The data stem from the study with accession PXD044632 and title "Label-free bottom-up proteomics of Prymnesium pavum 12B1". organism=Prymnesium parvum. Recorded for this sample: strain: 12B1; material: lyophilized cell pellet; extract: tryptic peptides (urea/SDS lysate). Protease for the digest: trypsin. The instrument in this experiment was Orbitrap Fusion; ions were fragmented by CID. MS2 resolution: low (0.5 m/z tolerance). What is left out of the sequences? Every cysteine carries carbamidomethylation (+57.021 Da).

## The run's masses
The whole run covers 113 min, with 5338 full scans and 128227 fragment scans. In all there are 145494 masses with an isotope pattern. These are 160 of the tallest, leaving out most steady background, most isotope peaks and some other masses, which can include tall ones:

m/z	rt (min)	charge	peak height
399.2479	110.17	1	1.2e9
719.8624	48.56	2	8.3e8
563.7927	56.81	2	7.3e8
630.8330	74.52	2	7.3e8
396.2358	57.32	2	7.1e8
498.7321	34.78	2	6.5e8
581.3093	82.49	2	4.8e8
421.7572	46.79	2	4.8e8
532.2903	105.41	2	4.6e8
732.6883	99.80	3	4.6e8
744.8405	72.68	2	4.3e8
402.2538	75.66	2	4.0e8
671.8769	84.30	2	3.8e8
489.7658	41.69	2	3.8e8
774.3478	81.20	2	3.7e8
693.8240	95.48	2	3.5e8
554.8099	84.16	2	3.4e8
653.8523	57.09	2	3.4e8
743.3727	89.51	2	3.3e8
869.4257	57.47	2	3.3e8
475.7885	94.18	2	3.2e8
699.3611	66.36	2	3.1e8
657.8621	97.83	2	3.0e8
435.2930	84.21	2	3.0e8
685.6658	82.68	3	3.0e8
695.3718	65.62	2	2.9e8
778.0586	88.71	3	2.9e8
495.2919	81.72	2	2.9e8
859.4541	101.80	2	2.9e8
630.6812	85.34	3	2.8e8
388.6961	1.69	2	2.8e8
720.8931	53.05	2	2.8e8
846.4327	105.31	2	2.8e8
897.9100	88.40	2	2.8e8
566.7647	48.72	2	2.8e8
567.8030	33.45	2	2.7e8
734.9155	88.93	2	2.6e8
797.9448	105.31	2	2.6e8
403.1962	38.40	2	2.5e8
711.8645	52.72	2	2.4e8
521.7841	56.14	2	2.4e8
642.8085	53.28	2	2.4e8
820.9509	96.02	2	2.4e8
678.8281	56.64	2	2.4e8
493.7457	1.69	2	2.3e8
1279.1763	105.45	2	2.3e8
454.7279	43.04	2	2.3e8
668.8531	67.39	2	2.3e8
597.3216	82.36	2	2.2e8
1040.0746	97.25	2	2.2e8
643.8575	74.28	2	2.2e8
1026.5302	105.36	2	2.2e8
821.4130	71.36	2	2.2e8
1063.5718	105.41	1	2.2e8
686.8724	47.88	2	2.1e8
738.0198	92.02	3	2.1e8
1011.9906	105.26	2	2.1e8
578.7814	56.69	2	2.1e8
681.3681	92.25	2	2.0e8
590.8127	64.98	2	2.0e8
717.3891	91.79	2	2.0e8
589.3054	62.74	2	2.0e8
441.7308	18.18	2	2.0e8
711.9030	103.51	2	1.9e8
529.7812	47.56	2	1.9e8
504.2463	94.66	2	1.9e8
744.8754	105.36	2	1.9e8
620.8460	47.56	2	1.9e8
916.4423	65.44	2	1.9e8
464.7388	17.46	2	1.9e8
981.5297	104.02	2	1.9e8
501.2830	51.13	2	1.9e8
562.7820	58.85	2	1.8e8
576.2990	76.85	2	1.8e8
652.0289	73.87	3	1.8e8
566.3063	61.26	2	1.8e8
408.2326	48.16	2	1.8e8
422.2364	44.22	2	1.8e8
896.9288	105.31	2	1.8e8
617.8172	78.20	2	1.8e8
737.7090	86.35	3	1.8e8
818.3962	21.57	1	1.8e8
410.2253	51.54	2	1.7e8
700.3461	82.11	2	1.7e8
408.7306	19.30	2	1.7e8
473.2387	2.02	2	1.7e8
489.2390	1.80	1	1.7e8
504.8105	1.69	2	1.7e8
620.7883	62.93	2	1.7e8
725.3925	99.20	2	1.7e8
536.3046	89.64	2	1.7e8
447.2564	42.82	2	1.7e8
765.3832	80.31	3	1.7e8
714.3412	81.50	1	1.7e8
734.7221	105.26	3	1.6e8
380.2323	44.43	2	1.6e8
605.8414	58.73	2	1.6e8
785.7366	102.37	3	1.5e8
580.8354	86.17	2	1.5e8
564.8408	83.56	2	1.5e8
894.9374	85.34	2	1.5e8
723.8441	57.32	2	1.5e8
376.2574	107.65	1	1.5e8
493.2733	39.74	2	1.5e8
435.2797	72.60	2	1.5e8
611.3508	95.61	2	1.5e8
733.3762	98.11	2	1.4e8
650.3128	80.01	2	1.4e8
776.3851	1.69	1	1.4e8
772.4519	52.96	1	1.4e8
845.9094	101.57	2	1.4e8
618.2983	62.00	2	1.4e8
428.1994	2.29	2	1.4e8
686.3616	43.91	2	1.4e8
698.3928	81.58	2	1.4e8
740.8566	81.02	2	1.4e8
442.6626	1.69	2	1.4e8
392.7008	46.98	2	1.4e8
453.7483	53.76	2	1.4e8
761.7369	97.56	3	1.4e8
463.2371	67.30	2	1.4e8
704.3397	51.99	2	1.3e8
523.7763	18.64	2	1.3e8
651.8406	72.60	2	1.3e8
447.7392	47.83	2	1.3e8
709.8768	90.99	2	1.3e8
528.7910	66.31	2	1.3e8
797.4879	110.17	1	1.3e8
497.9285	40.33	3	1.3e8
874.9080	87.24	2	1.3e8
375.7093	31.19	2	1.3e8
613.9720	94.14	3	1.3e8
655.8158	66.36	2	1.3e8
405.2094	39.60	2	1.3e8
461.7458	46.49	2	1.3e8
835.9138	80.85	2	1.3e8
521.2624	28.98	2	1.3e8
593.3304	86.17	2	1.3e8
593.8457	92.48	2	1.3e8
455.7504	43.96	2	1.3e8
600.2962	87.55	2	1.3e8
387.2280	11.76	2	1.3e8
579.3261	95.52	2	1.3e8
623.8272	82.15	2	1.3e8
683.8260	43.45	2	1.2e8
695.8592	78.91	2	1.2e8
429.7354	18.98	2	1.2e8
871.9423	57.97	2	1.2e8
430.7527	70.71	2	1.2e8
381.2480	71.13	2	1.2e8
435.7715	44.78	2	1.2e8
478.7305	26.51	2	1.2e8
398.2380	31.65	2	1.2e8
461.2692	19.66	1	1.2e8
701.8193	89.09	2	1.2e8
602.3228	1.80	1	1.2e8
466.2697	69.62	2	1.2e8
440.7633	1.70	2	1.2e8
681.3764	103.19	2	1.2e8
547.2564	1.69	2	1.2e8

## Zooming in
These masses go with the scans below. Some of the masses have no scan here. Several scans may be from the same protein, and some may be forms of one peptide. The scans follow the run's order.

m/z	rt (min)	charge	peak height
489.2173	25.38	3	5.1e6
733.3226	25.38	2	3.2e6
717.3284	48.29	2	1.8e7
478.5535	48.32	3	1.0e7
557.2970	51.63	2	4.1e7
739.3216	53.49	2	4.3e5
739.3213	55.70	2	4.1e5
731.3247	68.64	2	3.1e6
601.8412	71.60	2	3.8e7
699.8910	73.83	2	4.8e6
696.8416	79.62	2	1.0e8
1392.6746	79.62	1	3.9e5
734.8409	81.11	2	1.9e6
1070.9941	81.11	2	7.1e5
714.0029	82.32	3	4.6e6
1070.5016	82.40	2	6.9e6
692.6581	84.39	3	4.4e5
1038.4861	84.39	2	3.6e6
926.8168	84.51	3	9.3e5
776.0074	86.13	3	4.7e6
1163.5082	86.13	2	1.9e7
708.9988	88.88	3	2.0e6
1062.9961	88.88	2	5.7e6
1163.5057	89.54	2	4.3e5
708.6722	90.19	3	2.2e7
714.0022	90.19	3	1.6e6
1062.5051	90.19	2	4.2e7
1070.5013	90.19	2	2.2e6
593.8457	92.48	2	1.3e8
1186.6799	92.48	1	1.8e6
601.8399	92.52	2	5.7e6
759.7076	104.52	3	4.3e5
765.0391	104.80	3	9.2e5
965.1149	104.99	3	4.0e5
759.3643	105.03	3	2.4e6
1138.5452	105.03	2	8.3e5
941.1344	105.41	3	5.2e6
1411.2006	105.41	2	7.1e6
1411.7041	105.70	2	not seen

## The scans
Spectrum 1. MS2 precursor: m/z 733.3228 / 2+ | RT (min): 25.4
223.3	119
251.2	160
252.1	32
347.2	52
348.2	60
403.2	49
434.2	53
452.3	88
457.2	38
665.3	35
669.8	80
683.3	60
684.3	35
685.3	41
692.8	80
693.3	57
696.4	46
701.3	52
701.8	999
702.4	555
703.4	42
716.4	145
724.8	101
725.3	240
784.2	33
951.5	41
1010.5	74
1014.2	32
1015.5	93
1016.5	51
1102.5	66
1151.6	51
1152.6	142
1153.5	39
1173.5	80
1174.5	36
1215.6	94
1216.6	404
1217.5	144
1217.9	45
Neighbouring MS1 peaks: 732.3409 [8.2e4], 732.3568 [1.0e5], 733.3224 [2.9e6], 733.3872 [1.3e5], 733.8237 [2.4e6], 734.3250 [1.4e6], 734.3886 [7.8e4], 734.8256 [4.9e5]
Identified fragments: 725.3 [precursor-NH3++], 251.2 [b2+], 223.3 [a2+], 1215.6 [y10+], 452.3 [b4+], 683.3 [y5+], 348.2 [b3-NH3+], 434.2 [b4-H2O+], 347.2 [b3-H2O+], 696.4 [b6+], 457.2 [y3+], 665.3 [y5-H2O+]
Putative IDs: {"HINSPM(ox)SPEYM(ox)K": 0.90}
Source protein: Glyceraldehyde-3-phosphate dehydrogenase (GapC-I, X2DAR9)

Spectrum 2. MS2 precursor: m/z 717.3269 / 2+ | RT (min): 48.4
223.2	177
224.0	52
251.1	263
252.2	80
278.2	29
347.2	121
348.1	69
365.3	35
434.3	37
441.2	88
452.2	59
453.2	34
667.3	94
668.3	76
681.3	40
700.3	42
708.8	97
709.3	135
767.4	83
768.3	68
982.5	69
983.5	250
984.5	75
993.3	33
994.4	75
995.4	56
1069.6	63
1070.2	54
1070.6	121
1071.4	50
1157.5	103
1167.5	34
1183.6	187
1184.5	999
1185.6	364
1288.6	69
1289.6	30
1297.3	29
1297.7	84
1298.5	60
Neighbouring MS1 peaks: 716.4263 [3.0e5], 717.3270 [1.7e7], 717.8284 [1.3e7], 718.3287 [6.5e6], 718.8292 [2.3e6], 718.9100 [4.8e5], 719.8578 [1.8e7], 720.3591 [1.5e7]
Compared with scan 1, this peptide measures about 31.99 Da lighter. The peaks in common include scan 1's b2+ and b4+. Moved by the same mass: that scan's y10+ to 1183.6.
Identified fragments: 251.1 [b2+], 1183.6 [y10+], 223.2 [a2+], 347.2 [b3-H2O+], 667.3 [y5+], 441.2 [y3+], 767.4 [b7+], 982.5 [y8+], 1069.6 [y9+], 452.2 [b4+], 434.3 [b4-H2O+], 365.3 [b3+], 993.3 [b9+], 278.2 [y2+]
Putative IDs: {"HINSPMSPEYMK": 0.99}
Source protein: Glyceraldehyde-3-phosphate dehydrogenase (GapC-I, X2DAR9)

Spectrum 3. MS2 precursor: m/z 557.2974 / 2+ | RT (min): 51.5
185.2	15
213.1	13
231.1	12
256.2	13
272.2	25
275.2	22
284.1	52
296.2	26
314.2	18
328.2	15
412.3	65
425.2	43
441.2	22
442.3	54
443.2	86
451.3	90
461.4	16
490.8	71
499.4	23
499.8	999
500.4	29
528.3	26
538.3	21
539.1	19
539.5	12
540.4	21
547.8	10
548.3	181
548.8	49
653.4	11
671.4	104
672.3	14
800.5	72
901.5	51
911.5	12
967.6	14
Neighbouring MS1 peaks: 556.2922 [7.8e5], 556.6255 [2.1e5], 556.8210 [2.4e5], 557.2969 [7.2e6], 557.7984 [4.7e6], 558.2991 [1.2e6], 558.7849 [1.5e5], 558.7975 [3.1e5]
Identified fragments: 499.8 [y8++], 548.3 [precursor-H2O++], 671.4 [y5+], 451.3 [y7++], 443.2 [b4+], 800.5 [y6+], 490.8 [y8-H2O++], 442.3 [y7-H2O++], 901.5 [y7+], 425.2 [b4-H2O+], 528.3 [a5+], 296.2 [b3-H2O+], 275.2 [y2+], 538.3 [b5-H2O+], 540.4 [y4-H2O+], 314.2 [b3+], 185.2 [a2+], 672.3 [y5+ isotope], 213.1 [b2+]
Putative IDs: {"DPTEIPWKK": 0.99}
Source protein: Glyceraldehyde-3-phosphate dehydrogenase (GapC-I, X2DAR9)

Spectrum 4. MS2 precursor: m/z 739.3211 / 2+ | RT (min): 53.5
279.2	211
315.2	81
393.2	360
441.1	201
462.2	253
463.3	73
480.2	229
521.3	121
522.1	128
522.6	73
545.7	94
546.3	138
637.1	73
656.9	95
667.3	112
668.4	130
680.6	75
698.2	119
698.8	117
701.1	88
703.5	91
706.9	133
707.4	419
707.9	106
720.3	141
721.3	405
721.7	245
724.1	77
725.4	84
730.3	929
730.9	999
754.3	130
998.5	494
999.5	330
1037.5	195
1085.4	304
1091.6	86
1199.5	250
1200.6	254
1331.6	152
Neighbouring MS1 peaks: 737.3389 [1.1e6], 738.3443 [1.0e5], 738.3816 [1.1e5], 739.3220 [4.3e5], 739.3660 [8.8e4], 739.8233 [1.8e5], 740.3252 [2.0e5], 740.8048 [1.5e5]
Against scan 2, the neutral mass is about 43.99 Da heavier. The peaks in common include scan 2's y3+ and y5+. Moved by the same mass: scan 2's b9+ to 1037.5.
Identified fragments: 730.3 [precursor-H2O++], 998.5 [y8+], 707.4 [b6-NH3+], 393.2 [b3+], 999.5 [y8+ isotope], 1085.4 [y9+], 1200.6 [b10+], 462.2 [b4-H2O+], 1199.5 [y10+], 480.2 [b4+], 279.2 [b2+], 441.1 [y3+], 1037.5 [b9+], 1331.6 [b11+], 754.3 [y6+], 667.3 [y5+], 656.9 [y11++], 724.1 [b6+]
Putative IDs: {"(fo)-HINSPM(ox)SPEYMK": 0.80}
Source protein: Glyceraldehyde-3-phosphate dehydrogenase (GapC-I, X2DAR9), if the peptide is right

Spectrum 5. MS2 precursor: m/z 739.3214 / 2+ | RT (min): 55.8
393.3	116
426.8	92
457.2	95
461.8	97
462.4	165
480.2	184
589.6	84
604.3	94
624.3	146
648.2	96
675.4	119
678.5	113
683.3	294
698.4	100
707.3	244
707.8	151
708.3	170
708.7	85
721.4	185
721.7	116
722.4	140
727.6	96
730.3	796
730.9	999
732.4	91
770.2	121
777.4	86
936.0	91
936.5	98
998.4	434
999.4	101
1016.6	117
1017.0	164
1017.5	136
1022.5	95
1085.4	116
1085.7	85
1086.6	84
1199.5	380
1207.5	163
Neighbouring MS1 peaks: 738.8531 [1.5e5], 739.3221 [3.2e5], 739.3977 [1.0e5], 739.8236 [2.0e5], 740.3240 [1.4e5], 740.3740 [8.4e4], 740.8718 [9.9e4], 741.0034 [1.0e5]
Identified fragments: 730.3 [precursor-H2O++], 998.4 [y8+], 1199.5 [y10+], 683.3 [y5+], 480.2 [b4+], 770.2 [y6+], 393.3 [b3+], 1085.4 [y9+], 999.4 [y8+ isotope], 457.2 [y3+], 777.4 [b7-H2O+]
Putative IDs: {"(fo)-HINSPMSPEYM(ox)K": 0.85}
Source protein: Glyceraldehyde-3-phosphate dehydrogenase (GapC-I, X2DAR9)

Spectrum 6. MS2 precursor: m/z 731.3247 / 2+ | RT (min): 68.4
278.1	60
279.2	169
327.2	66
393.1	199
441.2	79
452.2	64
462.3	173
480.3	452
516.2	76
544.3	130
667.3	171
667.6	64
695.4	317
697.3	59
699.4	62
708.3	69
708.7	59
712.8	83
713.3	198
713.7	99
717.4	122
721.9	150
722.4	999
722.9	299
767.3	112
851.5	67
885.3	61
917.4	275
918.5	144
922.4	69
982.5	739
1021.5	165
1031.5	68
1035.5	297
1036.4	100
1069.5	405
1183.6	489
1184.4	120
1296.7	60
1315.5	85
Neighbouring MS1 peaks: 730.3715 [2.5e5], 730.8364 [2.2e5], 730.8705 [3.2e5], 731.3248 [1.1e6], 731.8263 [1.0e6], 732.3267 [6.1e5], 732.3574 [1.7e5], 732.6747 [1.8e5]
Compared with scan 5, this peptide measures about 15.99 Da lighter. Recurring here: that scan's b3+ and b4+. Moved by the same mass: scan 5's y3+ to 441.2, y5+ to 667.3, y8+ to 982.5, y9+ to 1069.5, y10+ to 1183.6.
Identified fragments: 722.4 [precursor-H2O++], 982.5 [y8+], 1183.6 [y10+], 480.3 [b4+], 1069.5 [y9+], 393.1 [b3+], 462.3 [b4-H2O+], 667.3 [y5+], 279.2 [b2+], 1021.5 [b9+], 1315.5 [b11+], 441.2 [y3+], 708.3 [b6+], 452.2 [a4+], 885.3 [y7+], 278.1 [y2+], 1296.7 [y11+]
Putative IDs: {"(fo)-HINSPMSPEYMK": 0.85}
Source protein: Glyceraldehyde-3-phosphate dehydrogenase (GapC-I, X2DAR9)

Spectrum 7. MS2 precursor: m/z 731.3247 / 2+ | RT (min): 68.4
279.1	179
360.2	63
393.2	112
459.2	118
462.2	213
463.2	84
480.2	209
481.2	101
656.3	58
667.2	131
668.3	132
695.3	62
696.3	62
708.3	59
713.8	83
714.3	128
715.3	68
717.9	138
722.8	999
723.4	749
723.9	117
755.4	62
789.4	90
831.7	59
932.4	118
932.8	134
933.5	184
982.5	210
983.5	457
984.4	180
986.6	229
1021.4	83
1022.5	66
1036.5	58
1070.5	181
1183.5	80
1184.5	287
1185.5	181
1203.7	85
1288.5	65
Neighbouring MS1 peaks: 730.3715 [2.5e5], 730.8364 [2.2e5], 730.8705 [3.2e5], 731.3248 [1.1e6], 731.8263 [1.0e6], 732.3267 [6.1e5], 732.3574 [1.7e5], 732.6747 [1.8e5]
Same precursor as scan 6 and at about the same time. Recurring here: scan 6's b2+, b3+, b4+, b6+, b9+, y5+, y8+ and y10+.
Identified fragments: 1184.5 [b10+], 462.2 [b4-H2O+], 982.5 [y8+], 480.2 [b4+], 1185.5 [b10+ isotope], 279.1 [b2+], 667.2 [y5+], 393.2 [b3+], 1021.4 [b9+], 1183.5 [y10+], 1022.5 [b9+ isotope], 708.3 [b6+]
Putative IDs: {"(fo)-HINSPMSPEYMK": 0.80}
Source protein: Glyceraldehyde-3-phosphate dehydrogenase (GapC-I, X2DAR9), if the peptide is right

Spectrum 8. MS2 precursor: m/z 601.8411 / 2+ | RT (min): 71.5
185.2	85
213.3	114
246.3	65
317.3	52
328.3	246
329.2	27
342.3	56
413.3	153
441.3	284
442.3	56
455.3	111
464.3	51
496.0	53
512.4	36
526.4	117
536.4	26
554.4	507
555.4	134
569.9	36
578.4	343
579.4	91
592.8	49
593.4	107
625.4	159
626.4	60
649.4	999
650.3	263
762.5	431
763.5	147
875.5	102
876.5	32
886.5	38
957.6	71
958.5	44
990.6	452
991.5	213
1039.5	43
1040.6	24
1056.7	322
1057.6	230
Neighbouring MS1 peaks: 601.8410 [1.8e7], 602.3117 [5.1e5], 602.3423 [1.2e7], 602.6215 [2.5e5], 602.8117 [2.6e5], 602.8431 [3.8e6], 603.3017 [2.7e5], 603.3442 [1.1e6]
Identified fragments: 649.4 [y6+], 554.4 [b5+], 990.6 [y9+], 762.5 [y7+], 578.4 [y5+], 1056.7 [b10+], 441.3 [b4+], 650.3 [y6+ isotope], 328.3 [b3+], 1057.6 [b10+ isotope], 991.5 [y9+ isotope], 625.4 [b6+], 413.3 [a4+], 763.5 [y7+ isotope], 555.4 [b5+ isotope], 526.4 [a5+], 213.3 [b2+], 875.5 [y8+], 579.4 [y5+ isotope], 185.2 [a2+], 957.6 [b9+], 246.3 [y2+], 626.4 [b6+ isotope], 442.3 [b4+ isotope], 496.0 [y9++], 317.3 [y3+], 464.3 [y4+], 592.8 [precursor-H2O++], 958.5 [b9+ isotope], 1039.5 [b10-NH3+], 886.5 [b8+], 876.5 [y8+ isotope], 536.4 [b5-H2O+], 1040.6 [b10-NH3+ isotope]
Putative IDs: {"LVDLIANM(ox)AVK": 0.99}
Source protein: Glyceraldehyde-3-phosphate dehydrogenase (GapC-I, X2DAR9)

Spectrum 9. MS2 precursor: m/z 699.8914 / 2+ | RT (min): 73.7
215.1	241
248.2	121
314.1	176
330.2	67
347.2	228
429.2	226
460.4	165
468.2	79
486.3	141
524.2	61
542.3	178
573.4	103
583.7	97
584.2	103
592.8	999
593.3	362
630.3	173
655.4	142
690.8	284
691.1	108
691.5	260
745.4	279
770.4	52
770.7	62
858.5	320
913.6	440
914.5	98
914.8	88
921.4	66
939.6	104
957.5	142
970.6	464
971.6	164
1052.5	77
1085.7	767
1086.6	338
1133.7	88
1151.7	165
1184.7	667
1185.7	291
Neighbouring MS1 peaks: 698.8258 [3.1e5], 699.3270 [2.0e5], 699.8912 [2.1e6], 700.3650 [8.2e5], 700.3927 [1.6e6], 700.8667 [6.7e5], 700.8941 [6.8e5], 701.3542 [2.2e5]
Identified fragments: 592.8 [y12++], 1085.7 [y11+], 1184.7 [y12+], 970.6 [y10+], 913.6 [y9+], 1086.6 [y11+ isotope], 1185.7 [y12+ isotope], 690.8 [precursor-H2O++], 215.1 [b2+], 347.2 [y3+], 429.2 [b4+], 314.1 [b3+], 1151.7 [b12+], 460.4 [y4+], 971.6 [y10+ isotope], 486.3 [b5+], 248.2 [y2+], 939.6 [b10+], 573.4 [y5+], 914.5 [y9+ isotope], 1133.7 [b12-H2O+], 468.2 [b5-H2O+], 1052.5 [b11+], 330.2 [y3-NH3+], 921.4 [b10-H2O+]
Putative IDs: {"TIVDGPDGAIIVTK": 0.99}
Source protein: Rieske domain-containing protein (AB1Y20_016898, A0AB34IC84)

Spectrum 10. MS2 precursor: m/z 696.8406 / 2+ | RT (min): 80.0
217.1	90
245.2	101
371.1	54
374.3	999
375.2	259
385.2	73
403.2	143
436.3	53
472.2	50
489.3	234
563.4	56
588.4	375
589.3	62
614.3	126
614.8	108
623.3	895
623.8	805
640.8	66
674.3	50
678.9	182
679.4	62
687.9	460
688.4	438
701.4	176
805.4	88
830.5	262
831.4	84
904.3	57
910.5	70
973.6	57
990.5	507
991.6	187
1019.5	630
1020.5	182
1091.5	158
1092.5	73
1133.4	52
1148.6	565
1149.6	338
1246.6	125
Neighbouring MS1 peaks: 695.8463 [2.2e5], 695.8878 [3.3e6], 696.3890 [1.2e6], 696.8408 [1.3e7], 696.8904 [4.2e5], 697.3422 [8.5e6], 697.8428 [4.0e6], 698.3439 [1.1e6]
Identified fragments: 374.3 [y4+], 623.3 [y12++], 1019.5 [b9+], 1148.6 [y11+], 990.5 [y9+], 687.9 [precursor-H2O++], 588.4 [y6+], 1149.6 [y11+ isotope], 830.5 [y8+], 489.3 [y5+], 991.6 [y9+ isotope], 1020.5 [b9+ isotope], 701.4 [y7+], 1091.5 [y10+], 403.2 [b4+], 614.3 [y12-H2O++], 1246.6 [b12+], 245.2 [b2+], 217.1 [a2+], 805.4 [b7+], 831.4 [y8+ isotope], 1092.5 [y10+ isotope], 385.2 [b4-H2O+], 589.3 [y6+ isotope], 973.6 [y9-NH3+], 563.4 [b5+], 1133.4 [b11+], 472.2 [y5-NH3+], 674.3 [b6-H2O+]
Putative IDs: {"FPGTCEIVDGGLK": 0.99}
Source protein: Glyceraldehyde-3-phosphate dehydrogenase (GapC-I, X2DAR9)

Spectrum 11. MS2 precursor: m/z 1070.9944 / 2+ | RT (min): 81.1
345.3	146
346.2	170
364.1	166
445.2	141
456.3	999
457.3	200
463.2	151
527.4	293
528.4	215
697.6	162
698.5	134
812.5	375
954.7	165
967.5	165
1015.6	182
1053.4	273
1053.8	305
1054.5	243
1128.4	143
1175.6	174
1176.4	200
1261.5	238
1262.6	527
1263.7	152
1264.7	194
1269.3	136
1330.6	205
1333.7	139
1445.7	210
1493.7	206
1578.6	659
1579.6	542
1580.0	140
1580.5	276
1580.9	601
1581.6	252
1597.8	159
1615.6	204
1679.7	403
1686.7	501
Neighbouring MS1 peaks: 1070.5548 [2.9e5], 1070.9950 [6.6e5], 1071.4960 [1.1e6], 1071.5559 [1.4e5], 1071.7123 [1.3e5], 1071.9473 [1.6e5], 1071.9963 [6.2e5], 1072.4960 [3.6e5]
Identified fragments: 456.3 [y4+], 812.5 [y8+], 527.4 [y5+], 1261.5 [y12+], 457.3 [y4+ isotope], 346.2 [b3-H2O+], 364.1 [b3+], 967.5 [b9+], 697.6 [y7+], 463.2 [b4+], 445.2 [b4-H2O+]
Putative IDs: {"TM(ox)DVVSCASCTTN(deam)GLAPLVK": 0.75}
Source protein: Glyceraldehyde-3-phosphate dehydrogenase (GapC-I, X2DAR9), if the peptide is right

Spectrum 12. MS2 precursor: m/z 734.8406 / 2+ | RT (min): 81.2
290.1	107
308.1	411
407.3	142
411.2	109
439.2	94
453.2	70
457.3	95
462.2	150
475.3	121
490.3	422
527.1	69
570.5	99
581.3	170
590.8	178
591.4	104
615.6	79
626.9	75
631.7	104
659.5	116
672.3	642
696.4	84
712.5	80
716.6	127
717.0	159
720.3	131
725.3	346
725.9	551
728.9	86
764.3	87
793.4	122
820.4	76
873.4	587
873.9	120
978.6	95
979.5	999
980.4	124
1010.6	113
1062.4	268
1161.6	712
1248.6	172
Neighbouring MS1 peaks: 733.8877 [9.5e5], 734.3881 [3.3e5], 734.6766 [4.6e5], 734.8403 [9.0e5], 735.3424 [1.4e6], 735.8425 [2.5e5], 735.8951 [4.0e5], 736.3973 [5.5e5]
Identified fragments: 979.5 [y9+], 1161.6 [b11+], 725.9 [precursor-H2O++], 490.3 [b5+], 308.1 [y3+], 1062.4 [b10+], 1248.6 [b12+], 462.2 [a5+], 407.3 [y4+], 720.3 [b7+], 980.4 [y9+ isotope], 290.1 [y3-H2O+], 591.4 [b6+]
Putative IDs: {"GIVGYTEDQVVSSD": 0.85}
Source protein: Glyceraldehyde-3-phosphate dehydrogenase (GapC-I, X2DAR9)

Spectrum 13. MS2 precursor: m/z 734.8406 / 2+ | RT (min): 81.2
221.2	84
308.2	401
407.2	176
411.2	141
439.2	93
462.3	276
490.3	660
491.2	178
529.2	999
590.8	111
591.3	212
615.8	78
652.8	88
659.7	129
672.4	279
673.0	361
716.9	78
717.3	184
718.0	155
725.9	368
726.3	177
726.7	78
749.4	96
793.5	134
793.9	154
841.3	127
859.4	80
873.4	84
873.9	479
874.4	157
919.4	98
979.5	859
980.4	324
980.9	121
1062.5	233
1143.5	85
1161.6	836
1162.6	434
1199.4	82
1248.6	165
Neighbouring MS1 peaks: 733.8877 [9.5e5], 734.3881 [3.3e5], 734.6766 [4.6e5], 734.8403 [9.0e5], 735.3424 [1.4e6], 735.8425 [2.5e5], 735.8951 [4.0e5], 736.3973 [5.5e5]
Same precursor as scan 12 and at about the same time. Shared peaks include scan 12's b5+, b6+, b10+, b11+, b12+, y3+, y4+ and y9+.
Identified fragments: 979.5 [y9+], 1161.6 [b11+], 490.3 [b5+], 1162.6 [b11+ isotope], 308.2 [y3+], 725.9 [precursor-H2O++], 980.4 [y9+ isotope], 462.3 [a5+], 1062.5 [b10+], 591.3 [b6+], 491.2 [b5+ isotope], 407.2 [y4+], 1248.6 [b12+], 749.4 [y7+], 221.2 [y2+], 1199.4 [y11+]
Putative IDs: {"GIVGYTEDQVVSSD": 0.99}
Source protein: Glyceraldehyde-3-phosphate dehydrogenase (GapC-I, X2DAR9)

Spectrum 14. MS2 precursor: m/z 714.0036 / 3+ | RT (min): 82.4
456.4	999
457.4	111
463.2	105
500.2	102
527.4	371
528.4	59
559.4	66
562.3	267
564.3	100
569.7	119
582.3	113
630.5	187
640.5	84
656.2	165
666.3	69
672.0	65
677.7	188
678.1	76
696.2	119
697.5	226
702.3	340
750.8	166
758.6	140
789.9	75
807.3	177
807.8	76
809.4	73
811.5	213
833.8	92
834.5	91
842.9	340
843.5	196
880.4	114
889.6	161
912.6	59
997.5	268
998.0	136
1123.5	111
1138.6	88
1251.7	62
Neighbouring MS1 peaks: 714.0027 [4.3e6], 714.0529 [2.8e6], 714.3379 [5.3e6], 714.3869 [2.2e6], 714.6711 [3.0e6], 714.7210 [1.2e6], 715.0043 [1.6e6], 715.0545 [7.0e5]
Identified fragments: 456.4 [y4+], 527.4 [y5+], 842.9 [b16++], 997.5 [b19++], 562.3 [b5+], 697.5 [y7+], 811.5 [y8+], 807.3 [b15++], 750.8 [b14++], 656.2 [b12-H2O++], 880.4 [b8+], 457.4 [y4+ isotope], 463.2 [b4+], 564.3 [b10++], 640.5 [y6+], 789.9 [y15++], 809.4 [b7+], 666.3 [y13++], 528.4 [y5+ isotope], 912.6 [y9+]
Putative IDs: {"TM(ox)DVVSCASCTTNGLAPLVK": 0.99}
Source protein: Glyceraldehyde-3-phosphate dehydrogenase (GapC-I, X2DAR9)

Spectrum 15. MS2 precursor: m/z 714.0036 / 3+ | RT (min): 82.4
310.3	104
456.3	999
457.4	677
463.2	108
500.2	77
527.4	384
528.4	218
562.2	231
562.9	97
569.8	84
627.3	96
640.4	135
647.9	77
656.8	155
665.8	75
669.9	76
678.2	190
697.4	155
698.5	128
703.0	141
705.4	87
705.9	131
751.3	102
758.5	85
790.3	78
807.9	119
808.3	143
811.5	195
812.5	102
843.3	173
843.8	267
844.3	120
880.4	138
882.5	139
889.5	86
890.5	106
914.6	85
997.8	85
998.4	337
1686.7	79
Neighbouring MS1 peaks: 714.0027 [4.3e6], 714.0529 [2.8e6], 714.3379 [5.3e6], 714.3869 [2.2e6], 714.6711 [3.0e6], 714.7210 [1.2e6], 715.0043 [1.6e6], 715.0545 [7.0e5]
The same precursor as scan 14 and at about the same time. The peaks in common include scan 14's b16++, b19++, y4+, y5+, y6+, y7+, y8+ and y15++.
Identified fragments: 456.3 [y4+], 527.4 [y5+], 562.2 [b5+], 811.5 [y8+], 843.3 [b16++], 697.4 [y7+], 882.5 [b17-H2O++], 880.4 [b8+], 640.4 [y6+], 463.2 [b4+], 751.3 [b14++], 812.5 [y8+ isotope], 997.8 [b19++], 790.3 [y15++]
Putative IDs: {"TM(ox)DVVSCASCTTNGLAPLVK": 0.90}
Source protein: Glyceraldehyde-3-phosphate dehydrogenase (GapC-I, X2DAR9)

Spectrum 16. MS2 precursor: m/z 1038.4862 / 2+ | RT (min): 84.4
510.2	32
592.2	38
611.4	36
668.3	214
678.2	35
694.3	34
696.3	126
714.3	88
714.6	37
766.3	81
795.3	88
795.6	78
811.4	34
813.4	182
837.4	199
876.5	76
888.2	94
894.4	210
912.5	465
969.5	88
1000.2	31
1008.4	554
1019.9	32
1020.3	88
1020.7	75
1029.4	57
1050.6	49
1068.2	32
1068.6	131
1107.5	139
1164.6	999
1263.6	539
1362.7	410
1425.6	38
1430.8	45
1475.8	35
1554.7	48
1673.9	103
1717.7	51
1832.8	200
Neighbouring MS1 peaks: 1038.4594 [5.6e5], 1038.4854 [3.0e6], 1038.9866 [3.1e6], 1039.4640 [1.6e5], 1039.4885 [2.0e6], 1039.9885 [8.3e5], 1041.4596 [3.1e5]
Identified fragments: 1164.6 [y10+], 1008.4 [y8+], 1263.6 [y11+], 912.5 [b9+], 1362.7 [y12+], 894.4 [y7+], 1832.8 [b17+], 837.4 [y15++], 813.4 [b8+], 1107.5 [y9+], 1068.6 [b11+], 696.3 [b7-H2O+], 1673.9 [y15+], 888.2 [y16++], 714.3 [b7+], 969.5 [b10+], 766.3 [y6+], 795.6 [b8-H2O+], 876.5 [y7-H2O+], 1029.4 [precursor-H2O++], 1717.7 [b16+], 1050.6 [b11-H2O+], 1554.7 [b15+], 1425.6 [b14+], 1475.8 [y13+]
Putative IDs: {"DADTPTLVVGVNQDEYDPK": 0.99}
Source protein: Glyceraldehyde-3-phosphate dehydrogenase (GapC-I, X2DAR9)

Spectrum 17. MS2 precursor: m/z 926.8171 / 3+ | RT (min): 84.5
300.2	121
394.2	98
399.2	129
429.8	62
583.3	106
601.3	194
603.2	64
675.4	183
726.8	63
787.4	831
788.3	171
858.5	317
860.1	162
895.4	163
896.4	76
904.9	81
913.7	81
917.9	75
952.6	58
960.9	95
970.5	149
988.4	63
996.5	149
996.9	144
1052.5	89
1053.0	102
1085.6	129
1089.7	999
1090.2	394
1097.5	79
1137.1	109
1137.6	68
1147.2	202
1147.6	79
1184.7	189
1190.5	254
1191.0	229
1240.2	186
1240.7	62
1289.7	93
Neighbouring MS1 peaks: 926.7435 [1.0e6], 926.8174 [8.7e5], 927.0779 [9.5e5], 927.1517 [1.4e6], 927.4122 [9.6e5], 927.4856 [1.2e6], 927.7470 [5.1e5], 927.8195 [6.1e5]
Compared with scan 9, the neutral mass is about 1379.66 Da heavier. The peaks in common include scan 9's y9+, y10+, y11+ and y12+.
Identified fragments: 1089.7 [y21++], 1190.5 [y23++], 1147.2 [y22++], 601.3 [b6+], 1184.7 [y12+], 1240.2 [y24++], 895.4 [y9-H2O+], 860.1 [y25+++], 970.5 [y10+], 399.2 [b4+], 1085.6 [y11+], 300.2 [b3+], 583.3 [b6-H2O+], 1289.7 [y25++], 904.9 [b17++], 913.7 [y9+], 896.4 [y9-H2O+ isotope], 726.8 [y21+++], 952.6 [y10-H2O+]
Putative IDs: {"SIVVSDPPAENDRTIVDGPDGAIIVTK": 0.90}
Source protein: Rieske domain-containing protein (AB1Y20_016898, A0AB34IC84)

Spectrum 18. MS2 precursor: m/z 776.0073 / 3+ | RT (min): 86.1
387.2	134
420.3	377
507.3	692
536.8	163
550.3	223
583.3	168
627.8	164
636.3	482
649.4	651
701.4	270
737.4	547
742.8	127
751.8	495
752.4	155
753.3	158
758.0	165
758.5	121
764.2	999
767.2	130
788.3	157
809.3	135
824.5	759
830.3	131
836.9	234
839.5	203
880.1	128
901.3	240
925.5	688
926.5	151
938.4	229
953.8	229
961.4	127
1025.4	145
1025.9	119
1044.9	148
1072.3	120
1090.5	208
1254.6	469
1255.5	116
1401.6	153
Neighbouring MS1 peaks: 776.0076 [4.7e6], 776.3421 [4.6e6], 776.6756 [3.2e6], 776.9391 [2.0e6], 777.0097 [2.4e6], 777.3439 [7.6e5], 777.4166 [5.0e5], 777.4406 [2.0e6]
Identified fragments: 824.5 [y7+], 507.3 [y4+], 925.5 [y8+], 649.4 [b6+], 737.4 [y6+], 751.8 [b14++], 636.3 [y5+], 1254.6 [b12+], 420.3 [y3+], 701.4 [b13++], 901.3 [b17-H2O++], 836.9 [b16-H2O++], 938.4 [b8+], 953.8 [b18++], 550.3 [b5+], 1090.5 [b20++], 839.5 [y15++], 583.3 [b11-H2O++], 627.8 [b12++], 536.8 [y9++], 1401.6 [b13+], 926.5 [y8+ isotope], 1025.4 [b9+], 809.3 [b7+], 387.2 [b4+], 880.1 [y16-H2O++], 742.8 [b14-H2O++], 1255.5 [b12+ isotope]
Putative IDs: {"TGVEYVCESTGAFTSTESCLK": 0.99}
Source protein: Glyceraldehyde-3-phosphate dehydrogenase (GapC-I, X2DAR9)

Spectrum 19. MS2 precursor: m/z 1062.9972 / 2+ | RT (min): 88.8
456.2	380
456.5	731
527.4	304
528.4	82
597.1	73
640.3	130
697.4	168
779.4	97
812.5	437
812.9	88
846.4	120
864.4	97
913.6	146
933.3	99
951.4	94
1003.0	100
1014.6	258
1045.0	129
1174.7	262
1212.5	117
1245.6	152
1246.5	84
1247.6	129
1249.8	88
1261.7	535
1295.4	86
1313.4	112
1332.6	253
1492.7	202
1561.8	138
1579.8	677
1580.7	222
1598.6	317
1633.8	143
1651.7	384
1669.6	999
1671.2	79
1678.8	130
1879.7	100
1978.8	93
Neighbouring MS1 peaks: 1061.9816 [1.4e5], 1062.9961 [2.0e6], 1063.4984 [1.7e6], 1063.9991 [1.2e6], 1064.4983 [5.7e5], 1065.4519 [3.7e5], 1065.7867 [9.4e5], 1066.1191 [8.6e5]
Compared with scan 14, the neutral mass is about 15.01 Da lighter. Shared peaks include scan 14's y4+, y5+, y6+ and y7+.
Identified fragments: 1669.6 [b16+], 456.5 [y4+], 1579.8 [y15+], 1261.7 [y12+], 812.5 [y8+], 1651.7 [b16-H2O+], 1598.6 [b15+], 527.4 [y5+], 1174.7 [y11+], 1014.6 [y10+], 1332.6 [y13+], 1580.7 [y15+ isotope], 1492.7 [y14+], 697.4 [y7+], 913.6 [y9+], 1561.8 [y15-H2O+], 640.3 [y6+], 1678.8 [y16+], 846.4 [b8-H2O+], 1212.5 [b11+], 1313.4 [b12+], 1879.7 [b18+], 933.3 [b9-H2O+], 864.4 [b8+], 951.4 [b9+], 1978.8 [b19+], 1295.4 [b12-H2O+], 528.4 [y5+ isotope]
Putative IDs: {"TMDVVSCASCTTN(deam)GLAPLVK": 0.99}
Source protein: Glyceraldehyde-3-phosphate dehydrogenase (GapC-I, X2DAR9)

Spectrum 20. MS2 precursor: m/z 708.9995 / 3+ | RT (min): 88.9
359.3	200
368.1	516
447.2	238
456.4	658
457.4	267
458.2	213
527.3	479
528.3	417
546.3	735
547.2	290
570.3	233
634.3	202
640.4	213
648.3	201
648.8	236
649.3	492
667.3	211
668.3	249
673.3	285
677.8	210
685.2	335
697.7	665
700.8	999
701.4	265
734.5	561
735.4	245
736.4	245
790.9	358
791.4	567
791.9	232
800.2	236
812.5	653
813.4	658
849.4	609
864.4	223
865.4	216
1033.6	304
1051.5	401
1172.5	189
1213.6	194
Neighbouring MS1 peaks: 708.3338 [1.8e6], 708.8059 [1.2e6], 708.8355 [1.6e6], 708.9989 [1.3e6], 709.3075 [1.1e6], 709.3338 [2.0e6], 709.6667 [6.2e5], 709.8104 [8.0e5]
The same neutral mass as scan 19, at another charge and at about the same time. Shared peaks include that scan's b8+, y4+, y5+, y6+, y7+ and y8+.
Identified fragments: 546.3 [b5+], 697.7 [y7+], 456.4 [y4+], 812.5 [y8+], 734.5 [b14-H2O++], 527.3 [y5+], 547.2 [b5+ isotope], 457.4 [y4+ isotope], 447.2 [b4+], 800.2 [b15++], 864.4 [b8+], 640.4 [y6+], 667.3 [y13++], 648.3 [b12-H2O++], 359.3 [y3+]
Putative IDs: {"TMDVVSCASCTTN(deam)GLAPLVK": 0.98}
Source protein: Glyceraldehyde-3-phosphate dehydrogenase (GapC-I, X2DAR9)

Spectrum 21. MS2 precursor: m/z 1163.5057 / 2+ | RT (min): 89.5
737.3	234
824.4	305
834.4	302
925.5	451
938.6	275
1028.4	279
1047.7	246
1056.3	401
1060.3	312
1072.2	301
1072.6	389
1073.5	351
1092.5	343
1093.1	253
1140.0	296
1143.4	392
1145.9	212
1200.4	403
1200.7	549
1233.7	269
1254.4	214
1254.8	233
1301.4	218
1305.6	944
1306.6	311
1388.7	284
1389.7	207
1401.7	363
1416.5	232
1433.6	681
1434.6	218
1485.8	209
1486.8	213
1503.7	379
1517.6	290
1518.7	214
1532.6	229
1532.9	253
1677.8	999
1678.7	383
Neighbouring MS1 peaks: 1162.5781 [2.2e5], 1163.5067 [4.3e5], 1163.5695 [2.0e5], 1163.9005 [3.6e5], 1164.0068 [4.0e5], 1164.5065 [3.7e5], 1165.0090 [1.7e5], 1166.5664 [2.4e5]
Same neutral mass as scan 18, in a different charge state, but 3 min later. The peaks in common include scan 18's b8+, b12+, b13+, y6+, y7+ and y8+.
Identified fragments: 1677.8 [y15+], 1200.7 [y11+], 925.5 [y8+], 1143.4 [y10+], 1072.6 [y9+], 1678.7 [y15+ isotope], 1401.7 [b13+], 824.4 [y7+], 1517.6 [y14+], 1388.7 [y13+], 938.6 [b8+], 737.3 [y6+], 1254.8 [b12+], 1518.7 [y14+ isotope], 1389.7 [y13+ isotope]
Putative IDs: {"TGVEYVCESTGAFTSTESCLK": 0.99}
Source protein: Glyceraldehyde-3-phosphate dehydrogenase (GapC-I, X2DAR9)

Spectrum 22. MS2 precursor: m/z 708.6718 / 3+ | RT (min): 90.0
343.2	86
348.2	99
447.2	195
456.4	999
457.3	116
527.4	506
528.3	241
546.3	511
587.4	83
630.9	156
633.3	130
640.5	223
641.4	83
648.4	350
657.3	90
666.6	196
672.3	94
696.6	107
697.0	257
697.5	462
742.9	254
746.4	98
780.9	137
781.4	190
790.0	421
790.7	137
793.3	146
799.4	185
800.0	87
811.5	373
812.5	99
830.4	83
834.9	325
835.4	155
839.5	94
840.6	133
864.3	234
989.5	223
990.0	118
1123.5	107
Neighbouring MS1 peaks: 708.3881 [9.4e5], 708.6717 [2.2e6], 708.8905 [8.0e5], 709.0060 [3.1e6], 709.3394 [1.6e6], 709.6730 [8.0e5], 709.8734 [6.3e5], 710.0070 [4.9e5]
Compared with scan 20, the neutral mass is about 0.98 Da lighter. The peaks in common include scan 20's b4+, b5+, b8+, y4+, y5+, y6+ and y7+.
Identified fragments: 456.4 [y4+], 546.3 [b5+], 527.4 [y5+], 697.5 [y7+], 790.0 [y15++], 811.5 [y8+], 648.4 [b12-H2O++], 834.9 [b16++], 742.9 [b14++], 528.3 [y5+ isotope], 864.3 [b8+], 640.5 [y6+], 989.5 [b19++], 666.6 [y13++], 447.2 [b4+], 799.4 [b15++], 630.9 [y12++], 793.3 [b7+], 780.9 [y15-H2O++], 633.3 [b6+], 457.3 [y4+ isotope], 812.5 [y8+ isotope], 348.2 [b3+], 746.4 [y14++], 839.5 [y16++], 657.3 [b12++], 641.4 [y6+ isotope], 830.4 [y16-H2O++], 587.4 [y11++]
Putative IDs: {"TMDVVSCASCTTNGLAPLVK": 0.99}
Source protein: Glyceraldehyde-3-phosphate dehydrogenase (GapC-I, X2DAR9)

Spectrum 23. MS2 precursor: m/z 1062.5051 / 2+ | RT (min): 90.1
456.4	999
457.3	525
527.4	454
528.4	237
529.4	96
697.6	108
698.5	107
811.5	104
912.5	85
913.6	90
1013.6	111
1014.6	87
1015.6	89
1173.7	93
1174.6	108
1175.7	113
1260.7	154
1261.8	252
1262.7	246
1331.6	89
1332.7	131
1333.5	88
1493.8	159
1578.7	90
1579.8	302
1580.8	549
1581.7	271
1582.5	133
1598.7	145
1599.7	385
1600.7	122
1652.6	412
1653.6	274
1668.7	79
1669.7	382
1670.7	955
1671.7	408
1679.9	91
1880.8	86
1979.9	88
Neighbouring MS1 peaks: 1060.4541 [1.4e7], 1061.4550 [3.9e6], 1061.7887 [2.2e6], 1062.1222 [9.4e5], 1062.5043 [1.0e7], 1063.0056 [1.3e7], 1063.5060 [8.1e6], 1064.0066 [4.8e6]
The same neutral mass as scan 22, at another charge and at about the same time. The peaks in common include that scan's y4+, y5+, y7+ and y8+.
Identified fragments: 456.4 [y4+], 1580.8 [b15-NH3+], 527.4 [y5+], 1579.8 [b15-H2O+], 1581.7 [b15-NH3+ isotope], 1260.7 [y12+], 1013.6 [y10+], 697.6 [y7+], 811.5 [y8+], 1173.7 [y11+], 1578.7 [y15+], 1331.6 [y13+], 1014.6 [y10+ isotope], 912.5 [y9+], 1668.7 [b16+]
Putative IDs: {"TMDVVSCASCTTNGLAPLVK": 0.99}
Source protein: Glyceraldehyde-3-phosphate dehydrogenase (GapC-I, X2DAR9)

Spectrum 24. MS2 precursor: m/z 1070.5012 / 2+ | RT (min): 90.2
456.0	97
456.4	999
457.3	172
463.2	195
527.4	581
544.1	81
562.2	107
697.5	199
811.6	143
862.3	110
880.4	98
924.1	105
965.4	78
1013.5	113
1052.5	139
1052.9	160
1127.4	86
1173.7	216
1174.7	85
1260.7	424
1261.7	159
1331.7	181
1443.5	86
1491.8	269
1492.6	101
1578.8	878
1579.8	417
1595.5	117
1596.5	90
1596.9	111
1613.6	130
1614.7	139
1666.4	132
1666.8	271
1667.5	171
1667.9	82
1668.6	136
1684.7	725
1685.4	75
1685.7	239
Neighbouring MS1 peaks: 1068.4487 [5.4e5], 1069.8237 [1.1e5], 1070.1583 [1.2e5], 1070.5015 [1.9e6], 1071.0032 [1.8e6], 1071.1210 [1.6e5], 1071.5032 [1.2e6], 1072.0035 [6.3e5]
The same neutral mass as scan 14, in a different charge state, but 8 min later. Recurring here: scan 14's b4+, b5+, b8+, y4+, y5+, y7+ and y8+.
Identified fragments: 456.4 [y4+], 1578.8 [y15+], 1684.7 [b16+], 527.4 [y5+], 1260.7 [y12+], 1579.8 [y15+ isotope], 1666.8 [b16-H2O+], 1491.8 [y14+], 1173.7 [y11+], 697.5 [y7+], 463.2 [b4+], 1331.7 [y13+], 457.3 [y4+ isotope], 1261.7 [y12+ isotope], 811.6 [y8+], 1614.7 [b15+ isotope], 1613.6 [b15+], 1013.5 [y10+], 862.3 [b8-H2O+], 562.2 [b5+], 1492.6 [y14+ isotope], 880.4 [b8+], 1127.4 [b10+], 1443.5 [b13+], 1174.7 [y11+ isotope]
Putative IDs: {"TM(ox)DVVSCASCTTNGLAPLVK": 0.99}
Source protein: Glyceraldehyde-3-phosphate dehydrogenase (GapC-I, X2DAR9)

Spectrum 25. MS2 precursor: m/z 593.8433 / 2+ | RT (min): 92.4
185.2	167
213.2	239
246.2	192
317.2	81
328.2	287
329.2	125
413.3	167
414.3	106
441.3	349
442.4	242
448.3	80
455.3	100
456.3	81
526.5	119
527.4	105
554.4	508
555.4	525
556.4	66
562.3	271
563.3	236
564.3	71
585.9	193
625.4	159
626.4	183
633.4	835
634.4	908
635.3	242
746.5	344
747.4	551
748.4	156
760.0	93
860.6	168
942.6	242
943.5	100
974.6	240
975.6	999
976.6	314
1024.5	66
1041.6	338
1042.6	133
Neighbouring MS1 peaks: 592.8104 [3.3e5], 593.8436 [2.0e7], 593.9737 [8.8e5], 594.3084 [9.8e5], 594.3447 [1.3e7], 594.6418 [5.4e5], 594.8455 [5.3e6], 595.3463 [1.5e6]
Relative to scan 8, this peptide measures about 16.00 Da lighter. Shared peaks include that scan's b2+, b3+, b4+, b5+, b6+, y2+ and y3+. Moved by the same mass: scan 8's y4+ to 448.3, y5+ to 562.3, y6+ to 633.4, y7+ to 746.5, y9+ to 974.6.
Identified fragments: 633.4 [y6+], 554.4 [b5+], 441.3 [b4+], 746.5 [y7+], 328.2 [b3+], 562.3 [y5+], 974.6 [y9+], 213.2 [b2+], 246.2 [y2+], 413.3 [a4+], 185.2 [a2+], 625.4 [b6+], 317.2 [y3+], 448.3 [y4+]
Putative IDs: {"LVDLIANMAVK": 0.99}
Source protein: Glyceraldehyde-3-phosphate dehydrogenase (GapC-I, X2DAR9)

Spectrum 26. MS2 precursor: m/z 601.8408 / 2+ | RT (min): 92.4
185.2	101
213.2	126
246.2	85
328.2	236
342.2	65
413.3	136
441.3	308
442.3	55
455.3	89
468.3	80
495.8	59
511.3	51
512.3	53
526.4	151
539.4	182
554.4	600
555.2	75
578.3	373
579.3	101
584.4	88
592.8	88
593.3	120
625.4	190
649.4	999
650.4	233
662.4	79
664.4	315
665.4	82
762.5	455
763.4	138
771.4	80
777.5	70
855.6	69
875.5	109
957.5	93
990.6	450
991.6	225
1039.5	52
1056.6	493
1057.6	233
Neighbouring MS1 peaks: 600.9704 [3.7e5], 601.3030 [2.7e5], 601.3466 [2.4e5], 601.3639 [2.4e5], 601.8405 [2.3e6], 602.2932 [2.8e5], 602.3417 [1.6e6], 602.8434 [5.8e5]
The same precursor as scan 8, but 21 min later. Shared peaks include that scan's b10+, y2+, y5+, y6+, y7+, y8+, y9+ and y9++.
Identified fragments: 649.4 [y6+], 554.4 [b5+], 1056.6 [b10+], 762.5 [y7+], 990.6 [y9+], 578.3 [y5+], 441.3 [b4+], 328.2 [b3+], 1057.6 [b10+ isotope], 650.4 [y6+ isotope], 991.6 [y9+ isotope], 625.4 [b6+], 526.4 [a5+], 763.4 [y7+ isotope], 413.3 [a4+], 213.2 [b2+], 875.5 [y8+], 185.2 [a2+], 579.3 [y5+ isotope], 957.5 [b9+], 592.8 [precursor-H2O++], 246.2 [y2+], 555.2 [b5+ isotope], 495.8 [y9++], 442.3 [b4+ isotope], 1039.5 [b10-NH3+]
Putative IDs: {"LVDLIANM(ox)AVK": 0.99}
Source protein: Glyceraldehyde-3-phosphate dehydrogenase (GapC-I, X2DAR9)

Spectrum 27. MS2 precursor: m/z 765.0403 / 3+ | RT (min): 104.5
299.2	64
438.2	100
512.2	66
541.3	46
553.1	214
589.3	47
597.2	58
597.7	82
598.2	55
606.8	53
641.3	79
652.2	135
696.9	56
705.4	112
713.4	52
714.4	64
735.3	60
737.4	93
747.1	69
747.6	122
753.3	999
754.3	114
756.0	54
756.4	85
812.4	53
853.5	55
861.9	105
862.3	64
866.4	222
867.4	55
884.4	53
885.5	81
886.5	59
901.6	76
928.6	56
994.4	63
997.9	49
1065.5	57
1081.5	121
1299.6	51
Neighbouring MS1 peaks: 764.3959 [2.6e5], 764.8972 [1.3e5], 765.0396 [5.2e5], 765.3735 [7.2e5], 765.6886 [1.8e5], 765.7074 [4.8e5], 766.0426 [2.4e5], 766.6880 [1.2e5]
Identified fragments: 753.3 [y7+], 866.4 [y8+], 553.1 [y5+], 652.2 [y6+], 1081.5 [y10+], 754.3 [y7+ isotope], 705.4 [b14-H2O++], 861.9 [b17-H2O++], 438.2 [y4+], 597.7 [b12-H2O++], 299.2 [b3+], 994.4 [y9+], 735.3 [y7-H2O+], 928.6 [b18++], 867.4 [y8+ isotope], 812.4 [b16-H2O++], 606.8 [b12++], 1299.6 [b13+], 997.9 [y19++], 541.3 [y10++]
Putative IDs: {"QGLMTTVHATTASQLTVDGSM(ox)K": 0.90}
Source protein: Glyceraldehyde-3-phosphate dehydrogenase (GapC-I, X2DAR9)

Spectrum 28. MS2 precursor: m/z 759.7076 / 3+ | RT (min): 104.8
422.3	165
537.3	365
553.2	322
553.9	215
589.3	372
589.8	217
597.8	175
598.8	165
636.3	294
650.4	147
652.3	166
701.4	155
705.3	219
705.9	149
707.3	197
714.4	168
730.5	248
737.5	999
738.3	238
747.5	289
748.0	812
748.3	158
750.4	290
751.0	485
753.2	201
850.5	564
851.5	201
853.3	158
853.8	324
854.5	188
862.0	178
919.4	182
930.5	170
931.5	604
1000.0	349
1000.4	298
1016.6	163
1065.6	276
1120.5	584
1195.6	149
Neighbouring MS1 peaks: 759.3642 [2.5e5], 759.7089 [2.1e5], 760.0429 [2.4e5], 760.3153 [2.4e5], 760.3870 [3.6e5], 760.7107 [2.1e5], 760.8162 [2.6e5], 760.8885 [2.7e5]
Relative to scan 27, this peptide measures about 16.00 Da lighter. Shifted by that mass: that scan's y4+ to 422.3, y5+ to 537.3, y6+ to 636.3, y7+ to 737.5, y8+ to 850.5.
Identified fragments: 737.5 [y7+], 850.5 [y8+], 537.3 [y5+], 1000.4 [b20++], 636.3 [y6+], 1065.6 [y10+], 738.3 [y7+ isotope], 705.3 [y14++ or b14-H2O++], 919.4 [b18-H2O++], 862.0 [b17-H2O++], 714.4 [b14++ or b7-NH3+], 422.3 [y4+], 1195.6 [b12-NH3+], 650.4 [b13++]
Putative IDs: {"QGLMTTVHATTASQLTVDGSMK": 0.90}
Source protein: Glyceraldehyde-3-phosphate dehydrogenase (GapC-I, X2DAR9)

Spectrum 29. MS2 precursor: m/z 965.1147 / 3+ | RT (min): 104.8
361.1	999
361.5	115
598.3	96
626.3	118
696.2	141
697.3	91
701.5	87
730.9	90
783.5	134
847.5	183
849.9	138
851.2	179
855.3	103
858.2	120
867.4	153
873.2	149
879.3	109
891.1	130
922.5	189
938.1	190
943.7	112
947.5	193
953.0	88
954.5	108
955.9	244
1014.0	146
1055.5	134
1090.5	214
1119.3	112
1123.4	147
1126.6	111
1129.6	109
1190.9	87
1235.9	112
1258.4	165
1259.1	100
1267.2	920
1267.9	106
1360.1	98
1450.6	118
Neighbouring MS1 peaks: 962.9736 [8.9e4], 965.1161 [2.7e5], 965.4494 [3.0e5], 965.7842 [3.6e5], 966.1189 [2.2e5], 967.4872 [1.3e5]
Identified fragments: 361.1 [y2+], 1267.2 [b25++], 947.5 [b19-H2O++], 867.4 [b8+], 1014.0 [y19++], 1450.6 [y13-NH3+], 1360.1 [b26++]
Putative IDs: {"(pyro)-QGLM(ox)TTVHATTASQLTVDGSM(ox)KGSDWR": 0.30, "(pyro)-QGLMTTVHATTASQLTVDGSM(ox)KGSDW(ox)R": 0.20, "(pyro)-QGLMTTVH(ox)ATTASQLTVDGSM(ox)KGSDWR": 0.10}
Source protein: Glyceraldehyde-3-phosphate dehydrogenase (GapC-I, X2DAR9), if the peptide is right

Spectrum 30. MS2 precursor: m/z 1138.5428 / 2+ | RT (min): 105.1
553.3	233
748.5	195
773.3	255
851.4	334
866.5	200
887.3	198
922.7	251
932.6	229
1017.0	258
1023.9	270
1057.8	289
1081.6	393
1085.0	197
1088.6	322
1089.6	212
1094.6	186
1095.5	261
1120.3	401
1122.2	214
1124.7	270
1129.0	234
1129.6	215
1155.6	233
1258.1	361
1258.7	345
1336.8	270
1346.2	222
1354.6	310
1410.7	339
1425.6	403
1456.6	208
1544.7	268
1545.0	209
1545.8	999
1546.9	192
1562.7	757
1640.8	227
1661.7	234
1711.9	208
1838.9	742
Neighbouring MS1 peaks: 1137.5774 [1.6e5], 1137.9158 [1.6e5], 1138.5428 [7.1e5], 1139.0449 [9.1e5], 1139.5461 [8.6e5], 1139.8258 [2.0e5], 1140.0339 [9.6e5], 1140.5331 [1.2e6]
Compared with scan 27, the neutral mass is about 17.03 Da lighter. Shared peaks include that scan's y5+, y8+ and y10+.
Identified fragments: 1562.7 [y15+], 1838.9 [b18+], 1425.6 [y14+], 1081.6 [y10+], 1410.7 [b14+], 851.4 [b8+], 1354.6 [y13+], 1124.7 [b11+], 1544.7 [y15-H2O+], 1661.7 [y16+], 553.3 [y5+], 932.6 [y18++], 1129.6 [precursor-H2O++], 866.5 [y8+]
Putative IDs: {"(pyro)-QGLMTTVHATTASQLTVDGSM(ox)K": 0.99}
Source protein: Glyceraldehyde-3-phosphate dehydrogenase (GapC-I, X2DAR9)

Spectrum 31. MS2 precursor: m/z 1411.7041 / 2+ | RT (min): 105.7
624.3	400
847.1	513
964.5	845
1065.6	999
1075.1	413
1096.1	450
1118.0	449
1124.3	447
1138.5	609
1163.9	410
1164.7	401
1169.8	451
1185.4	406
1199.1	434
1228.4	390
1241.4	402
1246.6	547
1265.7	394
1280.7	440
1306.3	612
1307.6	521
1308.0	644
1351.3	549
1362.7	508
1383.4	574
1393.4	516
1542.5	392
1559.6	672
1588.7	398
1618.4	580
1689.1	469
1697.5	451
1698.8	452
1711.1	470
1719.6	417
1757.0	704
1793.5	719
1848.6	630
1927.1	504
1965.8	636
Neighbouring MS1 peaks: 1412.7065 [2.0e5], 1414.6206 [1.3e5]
Identified fragments: 1065.6 [y9+], 964.5 [y8+], 1757.0 [b16+], 1307.6 [y11+]
Putative IDs: {"VPTVDVSVVDLTCELETPTTFEEIK picked at isotope +1": 0.50}
Source protein: Glyceraldehyde-3-phosphate dehydrogenase (GapC-I, X2DAR9), if the peptide is right

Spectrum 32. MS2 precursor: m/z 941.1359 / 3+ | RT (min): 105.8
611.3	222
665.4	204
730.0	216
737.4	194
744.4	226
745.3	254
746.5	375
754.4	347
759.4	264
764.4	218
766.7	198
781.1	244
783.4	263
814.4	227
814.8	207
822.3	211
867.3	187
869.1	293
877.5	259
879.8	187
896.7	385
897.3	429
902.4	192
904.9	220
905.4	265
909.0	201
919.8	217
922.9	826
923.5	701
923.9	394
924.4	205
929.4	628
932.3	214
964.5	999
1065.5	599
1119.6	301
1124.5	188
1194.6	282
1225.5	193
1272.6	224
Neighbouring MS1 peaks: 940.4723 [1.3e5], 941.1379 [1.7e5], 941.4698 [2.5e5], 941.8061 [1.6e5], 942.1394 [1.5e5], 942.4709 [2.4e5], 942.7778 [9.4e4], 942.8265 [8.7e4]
Identified fragments: 964.5 [y8+], 929.4 [b17++], 1065.5 [y9+], 1194.6 [y10+], 814.4 [b15++], 1272.6 [b23-H2O++], 611.3 [b6+], 665.4 [y5+], 1225.5 [b12+], 1124.5 [b11+]
Putative IDs: {"VPTVDVSVVDLTCELETPTTFEEIK": 0.90}
Source protein: Glyceraldehyde-3-phosphate dehydrogenase (GapC-I, X2DAR9)

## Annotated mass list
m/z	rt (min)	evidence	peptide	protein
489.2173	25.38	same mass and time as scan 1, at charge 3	HINSPM(ox)SPEYM(ox)K	GapC-I
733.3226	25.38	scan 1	HINSPM(ox)SPEYM(ox)K	GapC-I
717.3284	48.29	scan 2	HINSPMSPEYMK	GapC-I
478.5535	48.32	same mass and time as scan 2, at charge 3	HINSPMSPEYMK	GapC-I
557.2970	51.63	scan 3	DPTEIPWKK	GapC-I
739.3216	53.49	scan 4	(fo)-HINSPM(ox)SPEYMK (uncertain)	GapC-I, if the peptide is right
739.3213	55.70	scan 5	(fo)-HINSPMSPEYM(ox)K	GapC-I
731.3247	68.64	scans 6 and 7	(fo)-HINSPMSPEYMK	GapC-I
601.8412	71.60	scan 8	LVDLIANM(ox)AVK	GapC-I
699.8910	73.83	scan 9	TIVDGPDGAIIVTK	Rieske domain-containing protein (A0AB34IC84)
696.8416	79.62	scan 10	FPGTCEIVDGGLK	GapC-I
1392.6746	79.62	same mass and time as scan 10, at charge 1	FPGTCEIVDGGLK	GapC-I
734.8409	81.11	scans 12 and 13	GIVGYTEDQVVSSD	GapC-I
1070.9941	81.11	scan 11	TM(ox)DVVSCASCTTN(deam)GLAPLVK (uncertain)	GapC-I, if the peptide is right
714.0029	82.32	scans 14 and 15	TM(ox)DVVSCASCTTNGLAPLVK	GapC-I
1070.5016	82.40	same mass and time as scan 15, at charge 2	TM(ox)DVVSCASCTTNGLAPLVK	GapC-I
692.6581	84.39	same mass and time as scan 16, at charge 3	DADTPTLVVGVNQDEYDPK	GapC-I
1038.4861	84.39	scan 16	DADTPTLVVGVNQDEYDPK	GapC-I
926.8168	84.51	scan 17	SIVVSDPPAENDRTIVDGPDGAIIVTK	Rieske domain-containing protein (A0AB34IC84)
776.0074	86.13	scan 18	TGVEYVCESTGAFTSTESCLK	GapC-I
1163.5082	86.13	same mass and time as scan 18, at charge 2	TGVEYVCESTGAFTSTESCLK	GapC-I
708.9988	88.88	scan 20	TMDVVSCASCTTN(deam)GLAPLVK	GapC-I
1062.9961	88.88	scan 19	TMDVVSCASCTTN(deam)GLAPLVK	GapC-I
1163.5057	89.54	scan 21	TGVEYVCESTGAFTSTESCLK	GapC-I
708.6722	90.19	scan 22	TMDVVSCASCTTNGLAPLVK	GapC-I
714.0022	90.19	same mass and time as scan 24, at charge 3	TM(ox)DVVSCASCTTNGLAPLVK	GapC-I
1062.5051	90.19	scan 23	TMDVVSCASCTTNGLAPLVK	GapC-I
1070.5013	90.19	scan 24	TM(ox)DVVSCASCTTNGLAPLVK	GapC-I
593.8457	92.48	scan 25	LVDLIANMAVK	GapC-I
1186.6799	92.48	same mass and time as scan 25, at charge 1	LVDLIANMAVK	GapC-I
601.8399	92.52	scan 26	LVDLIANM(ox)AVK	GapC-I
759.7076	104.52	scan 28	QGLMTTVHATTASQLTVDGSMK	GapC-I
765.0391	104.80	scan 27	QGLMTTVHATTASQLTVDGSM(ox)K	GapC-I
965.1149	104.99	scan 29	(pyro)-QGLM(ox)TTVHATTASQLTVDGSM(ox)KGSDWR (only a guess)	GapC-I, if the peptide is right
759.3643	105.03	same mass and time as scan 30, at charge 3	(pyro)-QGLMTTVHATTASQLTVDGSM(ox)K	GapC-I
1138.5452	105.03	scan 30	(pyro)-QGLMTTVHATTASQLTVDGSM(ox)K	GapC-I
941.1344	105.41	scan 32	VPTVDVSVVDLTCELETPTTFEEIK	GapC-I
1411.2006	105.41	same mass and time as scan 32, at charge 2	VPTVDVSVVDLTCELETPTTFEEIK	GapC-I
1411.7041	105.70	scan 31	VPTVDVSVVDLTCELETPTTFEEIK picked at isotope +1 (uncertain)	GapC-I, if the peptide is right

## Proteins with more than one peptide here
- Scans 1, 2, 3, 5, 6, 8, 10, 12, 13, 14, 15, 16, 18, 19, 20, 21, 22, 23, 24, 25, 26, 27, 28, 30 and 32: 10 peptides of Glyceraldehyde-3-phosphate dehydrogenase (GapC-I, X2DAR9). These scans cover residues 76-87, 99-111, 124-153, 170-208, 218-239, 282-306, 319-332 and 371-381 of its 392 residues. Scans 4, 7, 11, 29 and 31 may belong here too.
- Scans 9 and 17: 2 peptides of Rieske domain-containing protein (AB1Y20_016898, A0AB34IC84). These scans cover residues 36-62 of its 156 residues.